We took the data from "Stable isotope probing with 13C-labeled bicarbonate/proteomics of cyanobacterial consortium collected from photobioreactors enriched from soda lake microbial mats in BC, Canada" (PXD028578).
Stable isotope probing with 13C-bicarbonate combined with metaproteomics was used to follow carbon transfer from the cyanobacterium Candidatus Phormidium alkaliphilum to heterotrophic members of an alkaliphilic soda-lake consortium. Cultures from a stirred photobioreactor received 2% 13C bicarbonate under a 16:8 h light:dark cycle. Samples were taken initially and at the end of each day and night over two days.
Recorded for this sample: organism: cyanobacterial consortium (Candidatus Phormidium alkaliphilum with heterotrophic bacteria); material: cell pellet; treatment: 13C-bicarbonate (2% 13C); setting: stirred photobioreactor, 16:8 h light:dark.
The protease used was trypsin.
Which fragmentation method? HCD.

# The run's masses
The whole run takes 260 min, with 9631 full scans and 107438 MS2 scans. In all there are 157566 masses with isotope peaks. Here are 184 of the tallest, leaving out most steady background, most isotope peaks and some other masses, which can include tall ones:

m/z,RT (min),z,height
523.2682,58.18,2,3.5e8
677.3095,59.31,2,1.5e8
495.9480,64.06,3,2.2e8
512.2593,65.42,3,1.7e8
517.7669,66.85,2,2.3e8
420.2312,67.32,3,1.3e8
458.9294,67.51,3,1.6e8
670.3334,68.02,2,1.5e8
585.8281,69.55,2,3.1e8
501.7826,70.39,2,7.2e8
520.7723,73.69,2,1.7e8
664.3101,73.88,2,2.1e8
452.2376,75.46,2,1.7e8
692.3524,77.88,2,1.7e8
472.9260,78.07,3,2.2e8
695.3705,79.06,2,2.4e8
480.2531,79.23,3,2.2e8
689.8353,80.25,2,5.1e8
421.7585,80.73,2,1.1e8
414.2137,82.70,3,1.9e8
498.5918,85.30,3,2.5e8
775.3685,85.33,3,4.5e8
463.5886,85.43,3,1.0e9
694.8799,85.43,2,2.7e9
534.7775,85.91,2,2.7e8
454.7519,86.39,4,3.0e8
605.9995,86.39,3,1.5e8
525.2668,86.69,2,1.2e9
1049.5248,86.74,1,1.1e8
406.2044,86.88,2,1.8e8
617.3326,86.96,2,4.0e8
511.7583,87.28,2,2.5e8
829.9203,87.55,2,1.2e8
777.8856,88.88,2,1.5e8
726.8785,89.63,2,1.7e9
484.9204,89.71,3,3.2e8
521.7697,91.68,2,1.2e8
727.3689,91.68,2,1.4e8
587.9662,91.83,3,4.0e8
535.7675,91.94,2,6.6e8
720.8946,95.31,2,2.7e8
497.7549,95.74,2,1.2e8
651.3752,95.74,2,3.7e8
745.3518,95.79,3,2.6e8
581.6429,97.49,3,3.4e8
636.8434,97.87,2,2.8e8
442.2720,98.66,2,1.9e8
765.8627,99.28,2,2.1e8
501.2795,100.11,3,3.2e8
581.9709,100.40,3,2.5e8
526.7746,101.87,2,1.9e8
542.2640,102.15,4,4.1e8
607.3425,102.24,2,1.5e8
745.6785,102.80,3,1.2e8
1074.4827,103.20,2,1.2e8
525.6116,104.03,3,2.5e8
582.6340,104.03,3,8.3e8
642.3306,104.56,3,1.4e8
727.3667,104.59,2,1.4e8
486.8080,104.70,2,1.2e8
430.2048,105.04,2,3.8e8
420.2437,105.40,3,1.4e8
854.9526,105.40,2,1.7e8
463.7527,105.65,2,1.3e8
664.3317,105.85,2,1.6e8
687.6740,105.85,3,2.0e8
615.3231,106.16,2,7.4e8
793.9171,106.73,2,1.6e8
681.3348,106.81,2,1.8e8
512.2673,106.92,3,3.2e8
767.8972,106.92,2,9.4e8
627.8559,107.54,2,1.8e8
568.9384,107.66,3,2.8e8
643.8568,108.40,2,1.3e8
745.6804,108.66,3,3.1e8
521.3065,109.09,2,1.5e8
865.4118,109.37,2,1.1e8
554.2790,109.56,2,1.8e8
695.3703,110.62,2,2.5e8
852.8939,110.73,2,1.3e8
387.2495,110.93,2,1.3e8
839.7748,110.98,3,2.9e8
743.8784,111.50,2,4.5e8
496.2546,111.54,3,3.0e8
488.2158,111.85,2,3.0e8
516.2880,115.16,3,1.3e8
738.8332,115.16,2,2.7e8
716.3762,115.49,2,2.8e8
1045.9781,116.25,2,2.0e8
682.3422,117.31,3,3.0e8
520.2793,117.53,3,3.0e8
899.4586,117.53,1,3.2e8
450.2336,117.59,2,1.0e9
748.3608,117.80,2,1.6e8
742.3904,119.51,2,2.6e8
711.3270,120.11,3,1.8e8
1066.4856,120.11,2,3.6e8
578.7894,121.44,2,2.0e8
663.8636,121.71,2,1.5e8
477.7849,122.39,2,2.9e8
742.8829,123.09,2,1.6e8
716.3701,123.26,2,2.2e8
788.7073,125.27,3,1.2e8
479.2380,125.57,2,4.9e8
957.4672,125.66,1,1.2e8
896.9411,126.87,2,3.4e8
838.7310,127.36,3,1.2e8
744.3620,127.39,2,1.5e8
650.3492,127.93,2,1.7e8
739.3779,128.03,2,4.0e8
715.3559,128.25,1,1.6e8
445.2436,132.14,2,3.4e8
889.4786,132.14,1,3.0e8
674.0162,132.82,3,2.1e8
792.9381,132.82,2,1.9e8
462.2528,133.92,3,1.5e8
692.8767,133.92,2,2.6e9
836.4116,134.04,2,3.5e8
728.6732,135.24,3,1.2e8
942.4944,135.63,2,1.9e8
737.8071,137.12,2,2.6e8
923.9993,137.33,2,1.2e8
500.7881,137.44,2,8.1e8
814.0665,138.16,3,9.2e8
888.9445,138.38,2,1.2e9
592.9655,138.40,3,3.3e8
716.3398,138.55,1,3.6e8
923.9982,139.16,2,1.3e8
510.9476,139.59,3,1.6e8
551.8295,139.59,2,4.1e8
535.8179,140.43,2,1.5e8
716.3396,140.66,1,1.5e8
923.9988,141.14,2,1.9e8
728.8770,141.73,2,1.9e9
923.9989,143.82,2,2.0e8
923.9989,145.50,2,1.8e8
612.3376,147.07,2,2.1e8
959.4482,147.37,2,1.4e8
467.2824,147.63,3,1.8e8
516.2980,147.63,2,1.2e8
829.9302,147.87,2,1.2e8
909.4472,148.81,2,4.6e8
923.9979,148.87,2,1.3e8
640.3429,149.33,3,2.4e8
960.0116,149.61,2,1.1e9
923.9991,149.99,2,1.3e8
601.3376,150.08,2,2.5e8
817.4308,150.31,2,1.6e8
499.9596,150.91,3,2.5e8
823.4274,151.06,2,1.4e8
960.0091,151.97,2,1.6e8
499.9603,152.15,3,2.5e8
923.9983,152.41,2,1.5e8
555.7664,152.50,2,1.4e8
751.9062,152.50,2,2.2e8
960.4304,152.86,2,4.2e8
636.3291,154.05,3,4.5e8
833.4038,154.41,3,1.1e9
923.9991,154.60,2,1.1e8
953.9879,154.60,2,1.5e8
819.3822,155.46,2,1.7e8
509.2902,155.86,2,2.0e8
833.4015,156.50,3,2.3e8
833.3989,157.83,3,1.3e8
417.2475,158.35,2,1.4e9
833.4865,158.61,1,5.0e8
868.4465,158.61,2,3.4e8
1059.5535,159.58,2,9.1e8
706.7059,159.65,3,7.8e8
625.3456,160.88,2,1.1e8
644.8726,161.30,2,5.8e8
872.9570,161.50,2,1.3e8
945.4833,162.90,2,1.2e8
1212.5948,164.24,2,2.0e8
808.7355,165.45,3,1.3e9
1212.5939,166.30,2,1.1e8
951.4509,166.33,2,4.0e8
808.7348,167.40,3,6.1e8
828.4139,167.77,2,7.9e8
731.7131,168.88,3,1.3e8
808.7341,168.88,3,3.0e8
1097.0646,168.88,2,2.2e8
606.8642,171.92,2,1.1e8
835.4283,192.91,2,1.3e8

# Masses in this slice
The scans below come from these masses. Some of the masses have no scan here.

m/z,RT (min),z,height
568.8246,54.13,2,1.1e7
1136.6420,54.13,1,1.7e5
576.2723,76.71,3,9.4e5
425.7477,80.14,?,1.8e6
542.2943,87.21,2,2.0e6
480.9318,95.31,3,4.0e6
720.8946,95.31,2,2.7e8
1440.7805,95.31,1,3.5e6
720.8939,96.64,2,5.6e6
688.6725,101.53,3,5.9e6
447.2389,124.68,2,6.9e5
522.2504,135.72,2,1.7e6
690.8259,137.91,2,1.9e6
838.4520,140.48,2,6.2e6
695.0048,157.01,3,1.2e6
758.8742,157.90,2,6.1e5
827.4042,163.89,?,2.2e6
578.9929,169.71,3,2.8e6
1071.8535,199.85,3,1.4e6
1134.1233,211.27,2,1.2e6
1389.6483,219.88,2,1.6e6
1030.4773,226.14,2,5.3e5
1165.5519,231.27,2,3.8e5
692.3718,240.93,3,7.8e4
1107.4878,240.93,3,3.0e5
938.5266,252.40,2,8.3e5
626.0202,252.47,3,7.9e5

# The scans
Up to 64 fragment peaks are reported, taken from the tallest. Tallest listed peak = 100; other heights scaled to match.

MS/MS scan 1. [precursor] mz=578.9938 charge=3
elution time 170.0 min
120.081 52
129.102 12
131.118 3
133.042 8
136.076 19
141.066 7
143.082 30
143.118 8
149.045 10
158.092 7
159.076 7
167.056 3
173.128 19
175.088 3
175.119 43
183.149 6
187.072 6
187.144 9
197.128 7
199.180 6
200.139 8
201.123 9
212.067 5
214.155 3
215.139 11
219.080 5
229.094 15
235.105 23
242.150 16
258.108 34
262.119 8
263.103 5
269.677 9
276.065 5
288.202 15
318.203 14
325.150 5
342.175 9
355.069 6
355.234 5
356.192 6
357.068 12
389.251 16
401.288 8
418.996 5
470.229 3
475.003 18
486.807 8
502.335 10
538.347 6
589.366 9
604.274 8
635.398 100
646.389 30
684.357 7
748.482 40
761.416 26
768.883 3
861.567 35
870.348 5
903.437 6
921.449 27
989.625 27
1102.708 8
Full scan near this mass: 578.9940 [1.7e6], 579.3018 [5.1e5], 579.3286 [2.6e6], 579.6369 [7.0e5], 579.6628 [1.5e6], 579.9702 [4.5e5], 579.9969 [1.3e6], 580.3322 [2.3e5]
Sequences that fit:
* AADFNNLQILPHILR - very high
Marked peaks:
ion	m/z
y1	175.119
y2	288.202
y3	401.288
y4	538.347
y4²⁺	269.677
y5	635.398
y5²⁺	318.203
y6	748.482
y7	861.567
y8	989.625
y9	1102.708
b2	143.082
b3	258.108
y1-NH3	158.092
y8-NH3²⁺	486.807
internal AD-CO	159.076
internal AD	187.072
internal LQ-CO	214.155
internal NN	229.094
internal LQ	242.150
internal FN	262.119
internal DF	263.103
internal NNL	342.175
internal LQI	355.234
internal NLQ	356.192
imm F	120.081
Looks chimeric with: LTSAESLLC[+57.0215]DGSITLR, charge 3, m/z 579.30; its peaks: b2 215.139, y3 389.251, y4 502.335, y5 589.366, y6 646.389, y7 761.416, y8 921.449

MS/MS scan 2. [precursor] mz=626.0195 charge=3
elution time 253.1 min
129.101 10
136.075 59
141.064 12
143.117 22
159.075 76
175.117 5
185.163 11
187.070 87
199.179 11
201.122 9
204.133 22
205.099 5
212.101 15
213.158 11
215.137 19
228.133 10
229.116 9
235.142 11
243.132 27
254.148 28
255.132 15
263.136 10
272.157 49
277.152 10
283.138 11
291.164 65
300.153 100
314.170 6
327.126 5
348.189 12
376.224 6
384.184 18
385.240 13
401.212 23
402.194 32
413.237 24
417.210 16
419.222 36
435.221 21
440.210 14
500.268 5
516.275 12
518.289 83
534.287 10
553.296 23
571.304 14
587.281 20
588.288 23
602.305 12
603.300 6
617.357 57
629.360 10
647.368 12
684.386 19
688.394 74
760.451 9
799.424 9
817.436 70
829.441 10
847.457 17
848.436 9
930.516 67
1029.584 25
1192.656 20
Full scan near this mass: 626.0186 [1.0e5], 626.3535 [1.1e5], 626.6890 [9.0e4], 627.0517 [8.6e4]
Sequences that fit:
* DALLSALYVLEAVVQSGK - very high
Marked peaks:
ion	m/z
y2	204.133
y3	291.164
y4	419.222
y5	518.289
y6	617.357
y7	688.394
y8	817.436
y9	930.516
y10	1029.584
y11	1192.656
b2	187.070
b3	300.153
b4	413.237
b5	500.268
b6	571.304
b7	684.386
b8	847.457
y1-H2O	129.101
y4-H2O	401.212
y4-NH3	402.194
y8-H2O	799.424
b6-H2O	553.296
b8-H2O	829.441
a2	159.075
a3	272.157
a4	385.240
internal VL-CO	185.163
internal LS	201.122
internal VL	213.158
internal LE-CO	215.137
internal VQ	228.133
internal YV-CO	235.142
internal LE	243.132
internal YV	263.136
internal LY	277.152
internal LEA	314.170
internal ALY	348.189
internal SALY	435.221
imm Y	136.075

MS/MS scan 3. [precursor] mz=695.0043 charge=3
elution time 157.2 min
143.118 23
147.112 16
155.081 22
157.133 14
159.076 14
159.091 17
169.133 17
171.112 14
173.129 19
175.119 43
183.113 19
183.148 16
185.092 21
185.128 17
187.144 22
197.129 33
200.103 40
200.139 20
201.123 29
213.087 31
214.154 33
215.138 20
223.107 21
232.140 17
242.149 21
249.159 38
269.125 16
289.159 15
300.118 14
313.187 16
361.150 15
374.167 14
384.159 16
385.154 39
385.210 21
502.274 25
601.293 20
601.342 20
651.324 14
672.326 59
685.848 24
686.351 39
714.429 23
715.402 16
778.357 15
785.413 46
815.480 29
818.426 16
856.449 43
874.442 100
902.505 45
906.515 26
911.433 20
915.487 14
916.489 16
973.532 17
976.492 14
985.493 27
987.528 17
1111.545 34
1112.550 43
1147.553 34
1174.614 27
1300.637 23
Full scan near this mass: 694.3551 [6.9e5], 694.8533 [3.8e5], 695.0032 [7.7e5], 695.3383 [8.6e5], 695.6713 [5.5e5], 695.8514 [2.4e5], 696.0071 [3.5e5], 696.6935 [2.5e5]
Sequences that fit:
* AGASYYGISDLEALATDTHK - high
Marked peaks:
ion	m/z
y1	147.112
y5	601.293
y6	672.326
y7	785.413
y8	856.449
y9	985.493
y12	1300.637
b3	200.103
b4-H2O	269.125

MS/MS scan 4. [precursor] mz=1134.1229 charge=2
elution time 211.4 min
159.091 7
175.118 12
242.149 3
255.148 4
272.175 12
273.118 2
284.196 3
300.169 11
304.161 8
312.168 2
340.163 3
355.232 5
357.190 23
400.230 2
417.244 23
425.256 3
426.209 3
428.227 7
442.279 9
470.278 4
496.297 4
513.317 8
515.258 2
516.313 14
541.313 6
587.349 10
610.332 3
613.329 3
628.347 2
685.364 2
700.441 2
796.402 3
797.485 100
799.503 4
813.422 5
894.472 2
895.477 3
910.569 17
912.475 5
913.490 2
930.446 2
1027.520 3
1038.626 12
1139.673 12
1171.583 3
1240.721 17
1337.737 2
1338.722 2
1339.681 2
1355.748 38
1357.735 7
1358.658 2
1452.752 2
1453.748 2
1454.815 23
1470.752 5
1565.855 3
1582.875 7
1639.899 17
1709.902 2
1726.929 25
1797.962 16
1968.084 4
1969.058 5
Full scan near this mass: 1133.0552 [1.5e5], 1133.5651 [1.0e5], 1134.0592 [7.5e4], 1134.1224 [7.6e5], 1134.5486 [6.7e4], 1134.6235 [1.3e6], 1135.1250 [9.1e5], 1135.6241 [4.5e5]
Sequences that fit: no reliable match

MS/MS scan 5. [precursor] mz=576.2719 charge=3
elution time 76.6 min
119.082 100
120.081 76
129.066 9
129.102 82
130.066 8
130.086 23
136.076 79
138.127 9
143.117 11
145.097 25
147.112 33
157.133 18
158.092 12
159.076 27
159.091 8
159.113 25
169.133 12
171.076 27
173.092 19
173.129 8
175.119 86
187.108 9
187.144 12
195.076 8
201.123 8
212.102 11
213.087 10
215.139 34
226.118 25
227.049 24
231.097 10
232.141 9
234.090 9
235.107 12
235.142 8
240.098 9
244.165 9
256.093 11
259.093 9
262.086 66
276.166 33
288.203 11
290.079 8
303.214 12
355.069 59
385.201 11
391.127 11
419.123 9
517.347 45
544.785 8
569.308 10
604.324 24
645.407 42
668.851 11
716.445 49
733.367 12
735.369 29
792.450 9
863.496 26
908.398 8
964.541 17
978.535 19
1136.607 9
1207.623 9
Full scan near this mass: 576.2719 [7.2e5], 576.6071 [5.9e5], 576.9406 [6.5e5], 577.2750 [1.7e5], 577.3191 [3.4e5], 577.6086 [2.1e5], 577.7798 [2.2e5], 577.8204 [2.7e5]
Sequences that fit:
* TC[+57.0215]EEAGTDFAQTIRK - very high
Marked peaks:
ion	m/z
y1	147.112
y2	303.214
y4	517.347
y5	645.407
y6	716.445
y7	863.496
y8	978.535
y10	1136.607
y11	1207.623
y11²⁺	604.324
y12²⁺	668.851
y13²⁺	733.367
b2	262.086
b3	391.127
y1-H2O	129.102
y1-NH3	130.086
a2	234.090
internal C[+57.0215]EE	419.123
imm F	120.081

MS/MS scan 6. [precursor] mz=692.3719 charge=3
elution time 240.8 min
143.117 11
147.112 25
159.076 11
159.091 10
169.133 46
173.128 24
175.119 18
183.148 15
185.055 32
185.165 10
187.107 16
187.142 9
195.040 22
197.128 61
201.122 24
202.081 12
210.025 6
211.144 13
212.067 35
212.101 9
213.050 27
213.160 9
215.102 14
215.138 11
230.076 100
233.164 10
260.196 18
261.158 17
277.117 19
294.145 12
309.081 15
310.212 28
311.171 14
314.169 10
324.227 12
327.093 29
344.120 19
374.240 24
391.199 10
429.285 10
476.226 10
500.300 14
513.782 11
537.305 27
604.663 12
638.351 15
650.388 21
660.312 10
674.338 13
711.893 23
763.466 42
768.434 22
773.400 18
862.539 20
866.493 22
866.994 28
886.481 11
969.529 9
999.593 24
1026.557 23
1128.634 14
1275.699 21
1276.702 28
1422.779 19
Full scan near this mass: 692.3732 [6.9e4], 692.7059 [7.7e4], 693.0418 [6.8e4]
Sequences that fit:
* DNNPVLFFEHVLLYNLK - very high
Marked peaks:
ion	m/z
y1	147.112
y2	260.196
y3	374.240
y4	537.305
y5	650.388
y6	763.466
y7	862.539
y8	999.593
y8²⁺	500.300
y9	1128.634
y10	1275.699
y10²⁺	638.351
y11	1422.779
y11²⁺	711.893
y12²⁺	768.434
y14²⁺	866.493
b2	230.076
b3	344.120
b2-H2O	212.067
b2-NH3	213.050
b3-NH3	327.093
a2	202.081
internal PV-CO	169.133
internal VL-CO	185.165
internal PV	197.128
internal NP	212.101
internal VL	213.160
internal LF-CO	233.164
internal LF	261.158
internal FE	277.117
internal PVL	310.212
internal NPV	311.171
internal LYN	391.199
y14²⁺ isotope	866.994
y10 isotope	1276.702

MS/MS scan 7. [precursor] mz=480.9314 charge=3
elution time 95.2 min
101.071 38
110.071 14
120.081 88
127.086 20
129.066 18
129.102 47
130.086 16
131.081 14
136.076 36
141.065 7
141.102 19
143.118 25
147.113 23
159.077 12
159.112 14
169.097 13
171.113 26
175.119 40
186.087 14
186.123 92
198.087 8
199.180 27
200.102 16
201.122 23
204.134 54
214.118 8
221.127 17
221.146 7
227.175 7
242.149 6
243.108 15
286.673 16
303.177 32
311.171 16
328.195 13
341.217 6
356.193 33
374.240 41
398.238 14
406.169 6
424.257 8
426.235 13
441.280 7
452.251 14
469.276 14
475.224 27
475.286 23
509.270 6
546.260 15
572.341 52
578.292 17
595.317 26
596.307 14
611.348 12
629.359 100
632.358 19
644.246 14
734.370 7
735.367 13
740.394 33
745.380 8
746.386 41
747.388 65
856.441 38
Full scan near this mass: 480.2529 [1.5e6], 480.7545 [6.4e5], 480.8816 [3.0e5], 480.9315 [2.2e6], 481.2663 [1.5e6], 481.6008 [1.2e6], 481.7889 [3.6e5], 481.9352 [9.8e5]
Sequences that fit:
* LGANIGSAQGPTGLGK - very high
Marked peaks:
ion	m/z
y1	147.113
y2	204.134
y3²⁺	159.112
y4	374.240
y5	475.286
y6	572.341
y6²⁺	286.673
y7	629.359
b2	171.113
b3	242.149
b4	356.193
b5	469.276
y1-H2O	129.102
y1-NH3	130.086
y2-H2O	186.123
y7-H2O	611.348
y8-NH3	740.394
b5-NH3	452.251
b6-NH3	509.270
b7-H2O	595.317
b7-NH3	596.307
a2	143.118
a4	328.195
a5	441.280
internal GAN	243.108
internal PTGLG	426.235
imm Q	101.071

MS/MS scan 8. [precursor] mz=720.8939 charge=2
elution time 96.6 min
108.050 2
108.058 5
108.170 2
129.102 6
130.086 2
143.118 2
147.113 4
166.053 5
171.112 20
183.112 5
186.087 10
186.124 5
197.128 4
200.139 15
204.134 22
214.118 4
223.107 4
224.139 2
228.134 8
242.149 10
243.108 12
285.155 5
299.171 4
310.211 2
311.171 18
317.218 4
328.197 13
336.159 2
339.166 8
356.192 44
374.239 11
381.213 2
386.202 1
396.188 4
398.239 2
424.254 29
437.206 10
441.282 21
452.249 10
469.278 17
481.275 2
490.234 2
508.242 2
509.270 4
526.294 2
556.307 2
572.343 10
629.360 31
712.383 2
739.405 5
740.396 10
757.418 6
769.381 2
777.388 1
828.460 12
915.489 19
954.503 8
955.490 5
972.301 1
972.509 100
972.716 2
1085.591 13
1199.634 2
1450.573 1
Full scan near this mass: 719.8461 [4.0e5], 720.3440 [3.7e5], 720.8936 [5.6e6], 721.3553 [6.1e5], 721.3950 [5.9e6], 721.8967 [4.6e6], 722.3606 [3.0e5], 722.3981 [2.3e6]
The same neutral mass as scan 7, in a different charge state. Shared peaks include scan 7's b3, b4, b5, y1, y2, y4, y6 and y7.
Sequences that fit:
* LGANIGSAQGPTGLGK - very high
Marked peaks:
ion	m/z
y1	147.113
y2	204.134
y3	317.218
y4	374.239
y6	572.343
y7	629.360
y8	757.418
y9	828.460
y10	915.489
y11	972.509
y12	1085.591
y13	1199.634
b2	171.112
b3	242.149
b4	356.192
b5	469.278
b6	526.294
y1-H2O	129.102
y1-NH3	130.086
y2-H2O	186.124
y8-H2O	739.405
y8-NH3	740.396
y11-H2O	954.503
y11-NH3	955.490
b3-H2O	224.139
b4-NH3	339.166
b5-NH3	452.249
b6-NH3	509.270
a2	143.118
a4	328.197
a5	441.282
precursor-NH3²⁺	712.383
internal AN	186.087
internal NI-CO	200.139
internal NI	228.134
internal GAN	243.108
internal NIG	285.155
internal ANI	299.171

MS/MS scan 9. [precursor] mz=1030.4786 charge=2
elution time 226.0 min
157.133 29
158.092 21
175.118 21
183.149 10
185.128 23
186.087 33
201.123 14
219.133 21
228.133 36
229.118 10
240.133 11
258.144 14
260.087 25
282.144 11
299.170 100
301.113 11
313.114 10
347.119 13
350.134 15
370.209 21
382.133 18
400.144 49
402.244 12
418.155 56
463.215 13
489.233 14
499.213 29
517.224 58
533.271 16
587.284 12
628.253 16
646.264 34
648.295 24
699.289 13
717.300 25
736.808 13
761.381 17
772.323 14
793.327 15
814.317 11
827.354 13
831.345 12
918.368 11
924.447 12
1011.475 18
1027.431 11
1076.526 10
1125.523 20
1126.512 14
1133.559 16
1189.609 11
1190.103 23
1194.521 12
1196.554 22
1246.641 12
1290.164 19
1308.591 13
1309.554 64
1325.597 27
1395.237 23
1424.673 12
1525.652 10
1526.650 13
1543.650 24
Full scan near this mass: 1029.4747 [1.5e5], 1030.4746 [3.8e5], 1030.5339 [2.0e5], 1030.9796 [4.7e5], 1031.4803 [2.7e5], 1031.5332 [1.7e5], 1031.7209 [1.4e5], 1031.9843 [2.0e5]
Sequences that fit:
* SGDSAVEANSYLDYAINALS - very high
Marked peaks:
ion	m/z
y2	219.133
b3	260.087
b4	347.119
b5	418.155
b6	517.224
b7	646.264
b8	717.300
b9	831.345
b10	918.368
b12	1194.521
b13	1309.554
b15	1543.650
y2-H2O	201.123
b5-H2O	400.144
b6-H2O	499.213
b7-H2O	628.253
b8-H2O	699.289
b9-NH3	814.317
b15-H2O	1525.652
internal SAV-H2O	240.133
internal SAV	258.144
internal AIN	299.170
internal DYA	350.134
internal AINA	370.209
internal LDYA	463.215
b15-H2O isotope	1526.650

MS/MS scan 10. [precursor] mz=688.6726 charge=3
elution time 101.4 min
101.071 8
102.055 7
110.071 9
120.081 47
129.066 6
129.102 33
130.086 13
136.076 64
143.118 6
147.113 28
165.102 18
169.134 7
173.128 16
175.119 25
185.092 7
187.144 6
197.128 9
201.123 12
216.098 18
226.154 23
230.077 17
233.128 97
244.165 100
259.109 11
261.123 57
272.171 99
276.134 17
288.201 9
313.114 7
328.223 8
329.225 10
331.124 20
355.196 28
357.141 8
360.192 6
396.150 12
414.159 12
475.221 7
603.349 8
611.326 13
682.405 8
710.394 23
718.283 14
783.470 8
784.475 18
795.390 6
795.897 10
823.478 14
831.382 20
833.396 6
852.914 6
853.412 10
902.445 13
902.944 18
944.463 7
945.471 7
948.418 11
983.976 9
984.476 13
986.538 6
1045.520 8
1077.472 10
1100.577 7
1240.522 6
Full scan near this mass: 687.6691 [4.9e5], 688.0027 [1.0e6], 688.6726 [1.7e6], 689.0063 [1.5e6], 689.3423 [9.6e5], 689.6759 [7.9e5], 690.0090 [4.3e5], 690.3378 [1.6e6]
Sequences that fit:
* PYVDEEGGRLNNYAIEPK - high
Marked peaks:
ion	m/z
y1	147.113
y2	244.165
y14²⁺	795.390
y15²⁺	852.914
y16²⁺	902.445
y17²⁺	983.976
b2	261.123
b3	360.192
b4	475.221
y1-H2O	129.102
y1-NH3	130.086
y2-H2O	226.154
y3-H2O	355.196
a2	233.128
imm E	102.055
imm Y	136.076
y14²⁺ isotope	795.897
y15²⁺ isotope	853.412
y16²⁺ isotope	902.944
y17²⁺ isotope	984.476
Looks chimeric with: RPGTAQVIYEDDDSVEIR, charge 3, m/z 688.34; its peaks: y1 175.119, y2 288.201, y5 603.349, b6 611.326, b7 710.394, b8 823.478, y7 833.396, b9 986.538, y9 1077.472

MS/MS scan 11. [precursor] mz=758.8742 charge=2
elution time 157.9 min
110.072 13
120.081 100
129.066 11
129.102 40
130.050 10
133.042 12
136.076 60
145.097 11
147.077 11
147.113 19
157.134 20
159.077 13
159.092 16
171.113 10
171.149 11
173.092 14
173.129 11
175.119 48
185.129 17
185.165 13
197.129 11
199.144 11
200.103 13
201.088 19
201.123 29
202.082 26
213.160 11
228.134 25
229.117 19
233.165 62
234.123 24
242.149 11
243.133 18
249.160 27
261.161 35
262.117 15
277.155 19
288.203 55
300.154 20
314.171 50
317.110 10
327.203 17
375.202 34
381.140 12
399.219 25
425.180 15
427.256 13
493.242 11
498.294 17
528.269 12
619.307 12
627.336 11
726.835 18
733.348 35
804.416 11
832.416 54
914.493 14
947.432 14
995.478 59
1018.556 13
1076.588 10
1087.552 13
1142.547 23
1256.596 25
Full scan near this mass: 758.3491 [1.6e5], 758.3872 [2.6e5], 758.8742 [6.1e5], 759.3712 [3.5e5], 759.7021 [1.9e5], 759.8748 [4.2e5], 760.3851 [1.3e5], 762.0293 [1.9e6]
Sequences that fit:
* FLNFYVNSEDIR - very high
Marked peaks:
ion	m/z
y1	175.119
y2	288.203
y5	619.307
y6	733.348
y7	832.416
y8	995.478
y9	1142.547
y10	1256.596
b2	261.161
b3	375.202
a2	233.165
internal DI-CO	201.123
internal NS	202.082
internal LN	228.134
internal DI	229.117
internal NF-CO	234.123
internal NF	262.117
internal NFY	425.180
imm F	120.081
imm Y	136.076

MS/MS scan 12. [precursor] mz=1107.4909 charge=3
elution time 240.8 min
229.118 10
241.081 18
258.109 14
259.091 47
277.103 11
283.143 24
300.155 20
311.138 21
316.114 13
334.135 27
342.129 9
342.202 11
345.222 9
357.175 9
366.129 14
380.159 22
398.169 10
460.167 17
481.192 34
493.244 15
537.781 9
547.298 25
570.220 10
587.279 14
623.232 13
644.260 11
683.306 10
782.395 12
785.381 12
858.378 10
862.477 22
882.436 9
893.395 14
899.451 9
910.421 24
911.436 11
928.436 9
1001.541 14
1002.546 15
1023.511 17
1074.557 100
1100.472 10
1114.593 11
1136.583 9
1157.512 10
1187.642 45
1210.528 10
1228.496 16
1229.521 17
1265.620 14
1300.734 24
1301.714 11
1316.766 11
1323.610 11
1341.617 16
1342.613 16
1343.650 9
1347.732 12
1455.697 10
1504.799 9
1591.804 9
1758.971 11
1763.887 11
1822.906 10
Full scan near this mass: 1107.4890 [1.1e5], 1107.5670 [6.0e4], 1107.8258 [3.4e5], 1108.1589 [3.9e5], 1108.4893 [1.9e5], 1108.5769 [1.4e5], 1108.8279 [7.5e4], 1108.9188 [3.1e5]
Sequences that fit:
* YFSIMSEGGQGALIDALVDSQEYSDYFGEE - high
Marked peaks:
ion	m/z
y2	277.103
y4	481.192
y5	644.260
b2	311.138
b3	398.169
b7	858.378
b10	1100.472
b11	1157.512
b13	1341.617
y2-H2O	259.091
y3-H2O	316.114
b3-H2O	380.159
b4-H2O	493.244
b12-H2O	1210.528
b13-H2O	1323.610
a2	283.143
internal IDA	300.155
internal LID	342.202
internal YSD	366.129
internal DSQE	460.167
b13 isotope	1342.613

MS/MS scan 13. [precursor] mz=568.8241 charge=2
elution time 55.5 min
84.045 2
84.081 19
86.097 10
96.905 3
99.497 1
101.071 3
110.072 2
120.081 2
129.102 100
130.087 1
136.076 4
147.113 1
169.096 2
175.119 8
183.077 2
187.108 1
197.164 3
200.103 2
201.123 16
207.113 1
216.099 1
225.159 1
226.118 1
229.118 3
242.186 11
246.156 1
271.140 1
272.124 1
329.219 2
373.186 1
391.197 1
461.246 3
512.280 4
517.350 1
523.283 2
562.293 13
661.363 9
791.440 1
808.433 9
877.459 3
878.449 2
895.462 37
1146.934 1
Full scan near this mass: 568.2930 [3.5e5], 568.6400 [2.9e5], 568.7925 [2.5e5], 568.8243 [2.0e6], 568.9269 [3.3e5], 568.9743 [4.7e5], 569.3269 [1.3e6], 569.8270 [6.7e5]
Sequences that fit:
* IKSFVTSGAAR - very high
Marked peaks:
ion	m/z
y1	175.119
y2	246.156
y5	461.246
y6	562.293
y7	661.363
y8	808.433
y9	895.462
y10²⁺	512.280
b2	242.186
b3	329.219
y9-H2O	877.459
b2-NH3	225.159
internal GAA	200.103
internal SGA	216.099
imm K-NH3	84.081
imm L/I	86.097
imm F	120.081

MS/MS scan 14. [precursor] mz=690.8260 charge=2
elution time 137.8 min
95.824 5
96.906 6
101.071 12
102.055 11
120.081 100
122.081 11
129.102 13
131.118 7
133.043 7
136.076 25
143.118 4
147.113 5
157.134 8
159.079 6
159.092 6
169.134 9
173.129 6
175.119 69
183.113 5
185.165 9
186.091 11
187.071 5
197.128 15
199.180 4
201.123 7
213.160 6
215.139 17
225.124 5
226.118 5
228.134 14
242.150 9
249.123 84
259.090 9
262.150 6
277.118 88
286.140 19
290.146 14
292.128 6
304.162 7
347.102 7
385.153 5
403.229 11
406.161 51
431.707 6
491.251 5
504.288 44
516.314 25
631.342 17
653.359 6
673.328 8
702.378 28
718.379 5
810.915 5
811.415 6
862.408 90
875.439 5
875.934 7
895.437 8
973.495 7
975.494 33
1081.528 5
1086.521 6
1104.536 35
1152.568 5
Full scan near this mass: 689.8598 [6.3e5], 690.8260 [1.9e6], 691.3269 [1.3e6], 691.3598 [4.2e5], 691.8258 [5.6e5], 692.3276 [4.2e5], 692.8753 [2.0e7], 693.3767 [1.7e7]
Sequences that fit:
* FEEIC[+57.0215]ADLIDR - very high
Marked peaks:
ion	m/z
y1	175.119
y2	290.146
y3	403.229
y4	516.314
y5	631.342
y6	702.378
y7	862.408
y7²⁺	431.707
y8	975.494
y9	1104.536
b2	277.118
b3	406.161
y9-H2O	1086.521
a2	249.123
internal AD	187.071
internal EE	259.090
internal C[+57.0215]AD	347.102
imm E	102.055
imm F	120.081
imm C(cam)	133.043

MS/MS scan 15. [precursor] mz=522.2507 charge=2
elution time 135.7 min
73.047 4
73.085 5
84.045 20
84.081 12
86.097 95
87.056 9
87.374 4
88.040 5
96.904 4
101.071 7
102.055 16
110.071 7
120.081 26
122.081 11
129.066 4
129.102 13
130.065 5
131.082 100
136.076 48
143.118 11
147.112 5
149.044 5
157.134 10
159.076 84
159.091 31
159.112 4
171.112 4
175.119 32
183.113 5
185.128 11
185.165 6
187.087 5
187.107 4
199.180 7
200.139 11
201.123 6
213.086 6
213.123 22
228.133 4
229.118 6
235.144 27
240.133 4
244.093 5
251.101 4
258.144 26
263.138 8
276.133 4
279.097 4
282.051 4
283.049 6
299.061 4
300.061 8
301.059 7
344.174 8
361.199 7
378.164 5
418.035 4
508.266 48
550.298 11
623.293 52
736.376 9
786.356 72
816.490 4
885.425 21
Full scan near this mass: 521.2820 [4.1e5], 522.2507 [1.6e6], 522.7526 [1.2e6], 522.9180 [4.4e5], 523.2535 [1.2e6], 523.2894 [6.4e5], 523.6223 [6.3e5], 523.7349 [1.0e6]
Sequences that fit:
* SAVYDFWR - very high
Marked peaks:
ion	m/z
y1	175.119
y2	361.199
y3	508.266
y4	623.293
y5	786.356
y6	885.425
b2	159.076
b3	258.144
y2-NH3	344.174
b3-H2O	240.133
a2	131.082
internal AV-CO	143.118
internal AV	171.112
internal VY-CO	235.144
internal YD-CO	251.101
internal VY	263.138
internal YD	279.097
internal VYD	378.164
imm D	88.040
imm F	120.081
imm Y	136.076
imm W	159.091

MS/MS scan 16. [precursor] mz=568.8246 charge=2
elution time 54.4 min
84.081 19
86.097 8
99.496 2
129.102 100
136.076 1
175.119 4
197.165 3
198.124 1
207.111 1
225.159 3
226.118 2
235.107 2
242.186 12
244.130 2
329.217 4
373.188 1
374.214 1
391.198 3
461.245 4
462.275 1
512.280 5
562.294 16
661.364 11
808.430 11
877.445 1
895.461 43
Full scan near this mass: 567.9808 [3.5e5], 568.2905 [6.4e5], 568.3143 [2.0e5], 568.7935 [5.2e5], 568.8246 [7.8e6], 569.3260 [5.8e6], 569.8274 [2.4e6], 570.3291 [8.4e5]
Same precursor as scan 13. Recurring here: scan 13's b3, y1, y5, y6, y7, y8, y9 and y10²⁺.
Sequences that fit:
* IKSFVTSGAAR - very high
Marked peaks:
ion	m/z
y1	175.119
y4	374.214
y5	461.245
y6	562.294
y7	661.364
y8	808.430
y9	895.461
y10²⁺	512.280
b2	242.186
b3	329.217
y9-H2O	877.445
b2-NH3	225.159
internal SF-CO	207.111
internal SF	235.107
imm K-NH3	84.081
imm L/I	86.097

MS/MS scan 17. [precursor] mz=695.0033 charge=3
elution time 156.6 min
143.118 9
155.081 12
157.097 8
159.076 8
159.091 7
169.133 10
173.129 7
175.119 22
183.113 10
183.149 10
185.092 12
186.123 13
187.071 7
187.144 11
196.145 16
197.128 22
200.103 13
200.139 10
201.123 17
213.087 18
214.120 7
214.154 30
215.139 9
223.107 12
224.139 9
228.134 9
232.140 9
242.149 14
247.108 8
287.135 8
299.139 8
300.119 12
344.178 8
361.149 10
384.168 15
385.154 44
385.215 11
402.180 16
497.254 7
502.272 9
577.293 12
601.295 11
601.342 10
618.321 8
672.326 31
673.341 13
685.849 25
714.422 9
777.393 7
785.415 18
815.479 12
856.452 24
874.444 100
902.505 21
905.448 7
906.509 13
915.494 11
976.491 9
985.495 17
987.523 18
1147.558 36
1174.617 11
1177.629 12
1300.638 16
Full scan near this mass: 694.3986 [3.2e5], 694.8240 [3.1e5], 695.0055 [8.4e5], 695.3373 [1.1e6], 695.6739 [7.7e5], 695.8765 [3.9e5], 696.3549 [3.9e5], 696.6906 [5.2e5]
The same precursor as scan 3. Recurring here: scan 3's b3, y5, y6, y7, y8, y9 and y12.
Sequences that fit:
* AGASYYGISDLEALATDTHK - high
Marked peaks:
ion	m/z
y3	385.215
y5	601.295
y6	672.326
y7	785.415
y8	856.452
y9	985.495
y12	1300.638
b3	200.103
b4	287.135

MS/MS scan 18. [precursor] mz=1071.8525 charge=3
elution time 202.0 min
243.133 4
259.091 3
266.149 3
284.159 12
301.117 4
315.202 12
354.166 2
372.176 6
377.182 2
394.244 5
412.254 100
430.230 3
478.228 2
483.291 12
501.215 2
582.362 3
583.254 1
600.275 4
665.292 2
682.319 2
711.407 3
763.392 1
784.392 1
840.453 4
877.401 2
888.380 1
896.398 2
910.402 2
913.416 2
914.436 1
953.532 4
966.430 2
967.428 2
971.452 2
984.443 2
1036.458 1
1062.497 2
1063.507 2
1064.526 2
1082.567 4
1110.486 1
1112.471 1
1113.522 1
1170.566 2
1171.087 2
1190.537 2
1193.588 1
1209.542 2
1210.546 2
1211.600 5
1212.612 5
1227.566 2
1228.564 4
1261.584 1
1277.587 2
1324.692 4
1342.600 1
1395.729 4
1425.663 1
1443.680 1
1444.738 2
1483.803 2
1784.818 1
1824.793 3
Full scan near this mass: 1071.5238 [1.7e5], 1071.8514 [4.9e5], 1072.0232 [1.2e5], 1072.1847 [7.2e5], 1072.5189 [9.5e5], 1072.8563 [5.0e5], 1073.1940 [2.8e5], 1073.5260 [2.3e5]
Sequences that fit: no reliable match

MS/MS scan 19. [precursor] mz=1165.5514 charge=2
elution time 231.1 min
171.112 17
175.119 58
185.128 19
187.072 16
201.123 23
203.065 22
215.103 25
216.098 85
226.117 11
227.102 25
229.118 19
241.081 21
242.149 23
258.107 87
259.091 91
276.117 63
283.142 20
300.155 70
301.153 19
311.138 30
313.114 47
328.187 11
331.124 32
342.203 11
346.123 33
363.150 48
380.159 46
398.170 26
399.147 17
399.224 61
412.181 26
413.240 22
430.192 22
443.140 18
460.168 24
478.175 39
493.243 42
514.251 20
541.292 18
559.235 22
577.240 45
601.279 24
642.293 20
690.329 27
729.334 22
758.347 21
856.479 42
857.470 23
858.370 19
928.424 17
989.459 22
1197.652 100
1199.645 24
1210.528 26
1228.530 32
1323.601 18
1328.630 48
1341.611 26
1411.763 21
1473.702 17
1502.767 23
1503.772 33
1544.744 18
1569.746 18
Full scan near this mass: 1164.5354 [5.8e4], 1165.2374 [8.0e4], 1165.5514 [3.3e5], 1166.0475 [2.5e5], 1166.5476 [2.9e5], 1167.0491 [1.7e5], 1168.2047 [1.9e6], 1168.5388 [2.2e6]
Relative to scan 12, the neutral mass is about 990.36 Da lighter. The peaks in common include that scan's b2, b3, b7 and b13.
Sequences that fit:
* YFSIMSEGGQGALIDALVDSQE - very high
Marked peaks:
ion	m/z
y2	276.117
y3	363.150
y4	478.175
y5	577.240
y6	690.329
b2	311.138
b3	398.170
b5	642.293
b6	729.334
b7	858.370
b12	1228.530
b13	1341.611
y2-H2O	258.107
y2-NH3	259.091
y3-NH3	346.123
y4-H2O	460.168
y5-H2O	559.235
b3-H2O	380.159
b4-H2O	493.243
b12-H2O	1210.528
b13-H2O	1323.601
a2	283.142
internal AL	185.128
internal EG	187.072
internal SI	201.123
internal DS	203.065
internal VD	215.103
internal SQ	216.098
internal ID	229.118
internal GAL	242.149
internal IDA	300.155
internal DSQ-H2O	313.114
internal LVD	328.187
internal DSQ	331.124
internal LID	342.203
internal DALV	399.224
internal ALID	413.240
internal VDSQ	430.192

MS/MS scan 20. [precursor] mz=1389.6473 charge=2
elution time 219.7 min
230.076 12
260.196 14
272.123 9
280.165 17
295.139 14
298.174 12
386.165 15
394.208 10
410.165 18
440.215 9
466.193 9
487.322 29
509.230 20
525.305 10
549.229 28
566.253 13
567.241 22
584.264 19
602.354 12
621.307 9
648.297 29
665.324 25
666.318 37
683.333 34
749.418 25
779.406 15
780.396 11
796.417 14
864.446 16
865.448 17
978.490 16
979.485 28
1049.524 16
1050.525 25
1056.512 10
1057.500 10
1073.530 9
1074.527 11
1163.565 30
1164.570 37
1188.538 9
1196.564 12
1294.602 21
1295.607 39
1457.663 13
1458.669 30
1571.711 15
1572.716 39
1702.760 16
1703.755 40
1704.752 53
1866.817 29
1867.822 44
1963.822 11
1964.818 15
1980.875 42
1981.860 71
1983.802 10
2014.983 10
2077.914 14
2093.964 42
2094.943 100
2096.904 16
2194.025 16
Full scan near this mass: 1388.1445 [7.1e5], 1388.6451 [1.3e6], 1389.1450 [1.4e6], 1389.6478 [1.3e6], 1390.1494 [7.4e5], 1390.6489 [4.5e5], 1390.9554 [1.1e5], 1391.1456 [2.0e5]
Sequences that fit:
* NSRGTIAM[+15.9949]ARGNDPNSASSQFYFNR picked at isotope +1 - low
Marked peaks:
ion	m/z
y15	1703.755
y18	2077.914
b10	1074.527
b14	1457.663
b15	1571.711
y10-H2O	1188.538
b7-NH3	683.333
b10-H2O	1056.512
b10-NH3	1057.500
b14 isotope	1458.669
b15 isotope	1572.716
y15 isotope	1704.752

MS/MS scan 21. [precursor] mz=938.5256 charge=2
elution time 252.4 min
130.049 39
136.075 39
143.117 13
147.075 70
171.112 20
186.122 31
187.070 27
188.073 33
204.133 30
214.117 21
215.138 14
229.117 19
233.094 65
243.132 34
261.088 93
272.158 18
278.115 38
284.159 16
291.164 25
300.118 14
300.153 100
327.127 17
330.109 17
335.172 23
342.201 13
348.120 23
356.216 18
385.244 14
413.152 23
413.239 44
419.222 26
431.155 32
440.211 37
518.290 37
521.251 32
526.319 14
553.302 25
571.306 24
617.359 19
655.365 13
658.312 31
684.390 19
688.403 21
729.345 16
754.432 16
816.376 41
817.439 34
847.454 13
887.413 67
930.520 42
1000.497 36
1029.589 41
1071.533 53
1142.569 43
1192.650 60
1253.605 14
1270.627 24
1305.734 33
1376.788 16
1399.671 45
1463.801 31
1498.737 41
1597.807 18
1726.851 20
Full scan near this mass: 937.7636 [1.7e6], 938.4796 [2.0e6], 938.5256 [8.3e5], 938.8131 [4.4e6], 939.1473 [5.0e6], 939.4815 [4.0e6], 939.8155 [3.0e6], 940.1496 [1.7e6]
Same neutral mass as scan 2, in a different charge state. Recurring here: scan 2's y3, y4, y5, y6, y8, y9, y10 and y11.
Sequences that fit:
* DALLSALYVLEAVVQSGK - very high
Marked peaks:
ion	m/z
y2	204.133
y3	291.164
y4	419.222
y5	518.290
y6	617.359
y8	817.439
y9	930.520
y10	1029.589
y11	1192.650
y12	1305.734
y14	1463.801
b2	187.070
b3	300.153
b4	413.239
b6	571.306
b7	684.390
b8	847.454
y2-H2O	186.122
a3	272.158
a4	385.244
internal VLE	342.201
imm Y	136.075

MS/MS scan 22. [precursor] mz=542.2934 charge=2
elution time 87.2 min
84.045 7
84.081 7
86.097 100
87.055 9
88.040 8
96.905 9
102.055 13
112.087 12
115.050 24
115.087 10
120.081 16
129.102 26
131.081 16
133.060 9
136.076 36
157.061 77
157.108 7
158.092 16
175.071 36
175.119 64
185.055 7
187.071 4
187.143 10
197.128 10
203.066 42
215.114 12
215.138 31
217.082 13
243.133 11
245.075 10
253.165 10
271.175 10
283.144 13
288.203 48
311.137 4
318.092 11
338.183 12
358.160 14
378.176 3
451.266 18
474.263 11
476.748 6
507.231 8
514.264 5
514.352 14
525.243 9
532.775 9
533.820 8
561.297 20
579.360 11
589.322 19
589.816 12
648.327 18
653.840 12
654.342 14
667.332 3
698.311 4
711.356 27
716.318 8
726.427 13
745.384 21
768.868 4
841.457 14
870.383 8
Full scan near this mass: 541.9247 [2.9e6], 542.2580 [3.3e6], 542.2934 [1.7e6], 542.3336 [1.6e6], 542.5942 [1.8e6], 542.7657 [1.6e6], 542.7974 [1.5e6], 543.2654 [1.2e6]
Sequences that fit:
* LEDFKIYR - very high
Marked peaks:
ion	m/z
y1	175.119
y2	338.183
y3	451.266
y4	579.360
y5	726.427
y6	841.457
b2	243.133
b3	358.160
y1-H2O	157.108
y1-NH3	158.092
y7-H2O²⁺	476.748
a2	215.138
imm E-H2O	84.045
imm K-NH3	84.081
imm L/I	86.097
imm D	88.040
imm E	102.055
imm R-NH3	112.087
imm F	120.081
imm Y	136.076
Looks chimeric with: SDDELRYPSSGELR, charge 3, m/z 541.92; its peaks: b2 203.066, y2 288.203, b3 318.092, y4 474.263, y5 561.297, y6 648.327, b6 716.318, y7 745.384

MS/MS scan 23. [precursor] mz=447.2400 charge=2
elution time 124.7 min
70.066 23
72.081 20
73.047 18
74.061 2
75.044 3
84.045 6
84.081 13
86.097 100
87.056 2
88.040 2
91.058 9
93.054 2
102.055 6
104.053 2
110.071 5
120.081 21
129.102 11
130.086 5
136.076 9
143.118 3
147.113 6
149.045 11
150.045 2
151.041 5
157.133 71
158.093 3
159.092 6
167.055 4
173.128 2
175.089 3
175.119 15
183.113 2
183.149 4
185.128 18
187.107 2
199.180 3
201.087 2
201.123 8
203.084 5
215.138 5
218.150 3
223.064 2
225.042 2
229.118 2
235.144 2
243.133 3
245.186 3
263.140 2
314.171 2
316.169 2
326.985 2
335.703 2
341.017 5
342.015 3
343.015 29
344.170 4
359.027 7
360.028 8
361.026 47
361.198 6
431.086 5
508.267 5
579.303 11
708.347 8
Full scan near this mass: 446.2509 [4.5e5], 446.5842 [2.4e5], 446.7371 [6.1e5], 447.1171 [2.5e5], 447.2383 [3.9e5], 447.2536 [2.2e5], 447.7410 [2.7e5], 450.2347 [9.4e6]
Sequences that fit:
* ALEAFWR picked at isotope +1 - moderate
Marked peaks:
ion	m/z
y1	175.119
y2	361.198
y3	508.267
y4	579.303
y5	708.347
b2	185.128
b3	314.171
y1-NH3	158.093
y2-NH3	344.170
a2	157.133
internal EA	201.087
internal LE-CO	215.138
internal LE	243.133
imm E-H2O	84.045
imm L/I	86.097
imm E	102.055
imm F	120.081
imm W	159.092

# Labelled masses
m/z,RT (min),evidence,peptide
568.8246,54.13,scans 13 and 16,IKSFVTSGAAR
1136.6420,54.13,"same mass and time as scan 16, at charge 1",IKSFVTSGAAR
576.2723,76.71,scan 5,TC[+57.0215]EEAGTDFAQTIRK
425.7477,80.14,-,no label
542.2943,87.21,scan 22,LEDFKIYR
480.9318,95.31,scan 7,LGANIGSAQGPTGLGK
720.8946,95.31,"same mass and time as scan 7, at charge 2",LGANIGSAQGPTGLGK
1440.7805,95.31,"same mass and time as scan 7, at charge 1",LGANIGSAQGPTGLGK
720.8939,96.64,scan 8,LGANIGSAQGPTGLGK
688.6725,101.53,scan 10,PYVDEEGGRLNNYAIEPK
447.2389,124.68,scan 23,ALEAFWR picked at isotope +1 (uncertain)
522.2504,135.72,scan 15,SAVYDFWR
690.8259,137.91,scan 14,FEEIC[+57.0215]ADLIDR
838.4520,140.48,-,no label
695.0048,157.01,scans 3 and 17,AGASYYGISDLEALATDTHK
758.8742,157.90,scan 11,FLNFYVNSEDIR
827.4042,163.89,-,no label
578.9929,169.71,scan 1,AADFNNLQILPHILR
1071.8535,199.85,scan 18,no label
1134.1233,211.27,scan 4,no label
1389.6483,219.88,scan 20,NSRGTIAM[+15.9949]ARGNDPNSASSQFYFNR picked at isotope +1 (uncertain)
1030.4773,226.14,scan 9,SGDSAVEANSYLDYAINALS
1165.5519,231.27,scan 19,YFSIMSEGGQGALIDALVDSQE
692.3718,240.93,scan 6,DNNPVLFFEHVLLYNLK
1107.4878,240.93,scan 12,YFSIMSEGGQGALIDALVDSQEYSDYFGEE
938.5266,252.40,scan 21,DALLSALYVLEAVVQSGK
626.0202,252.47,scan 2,DALLSALYVLEAVVQSGK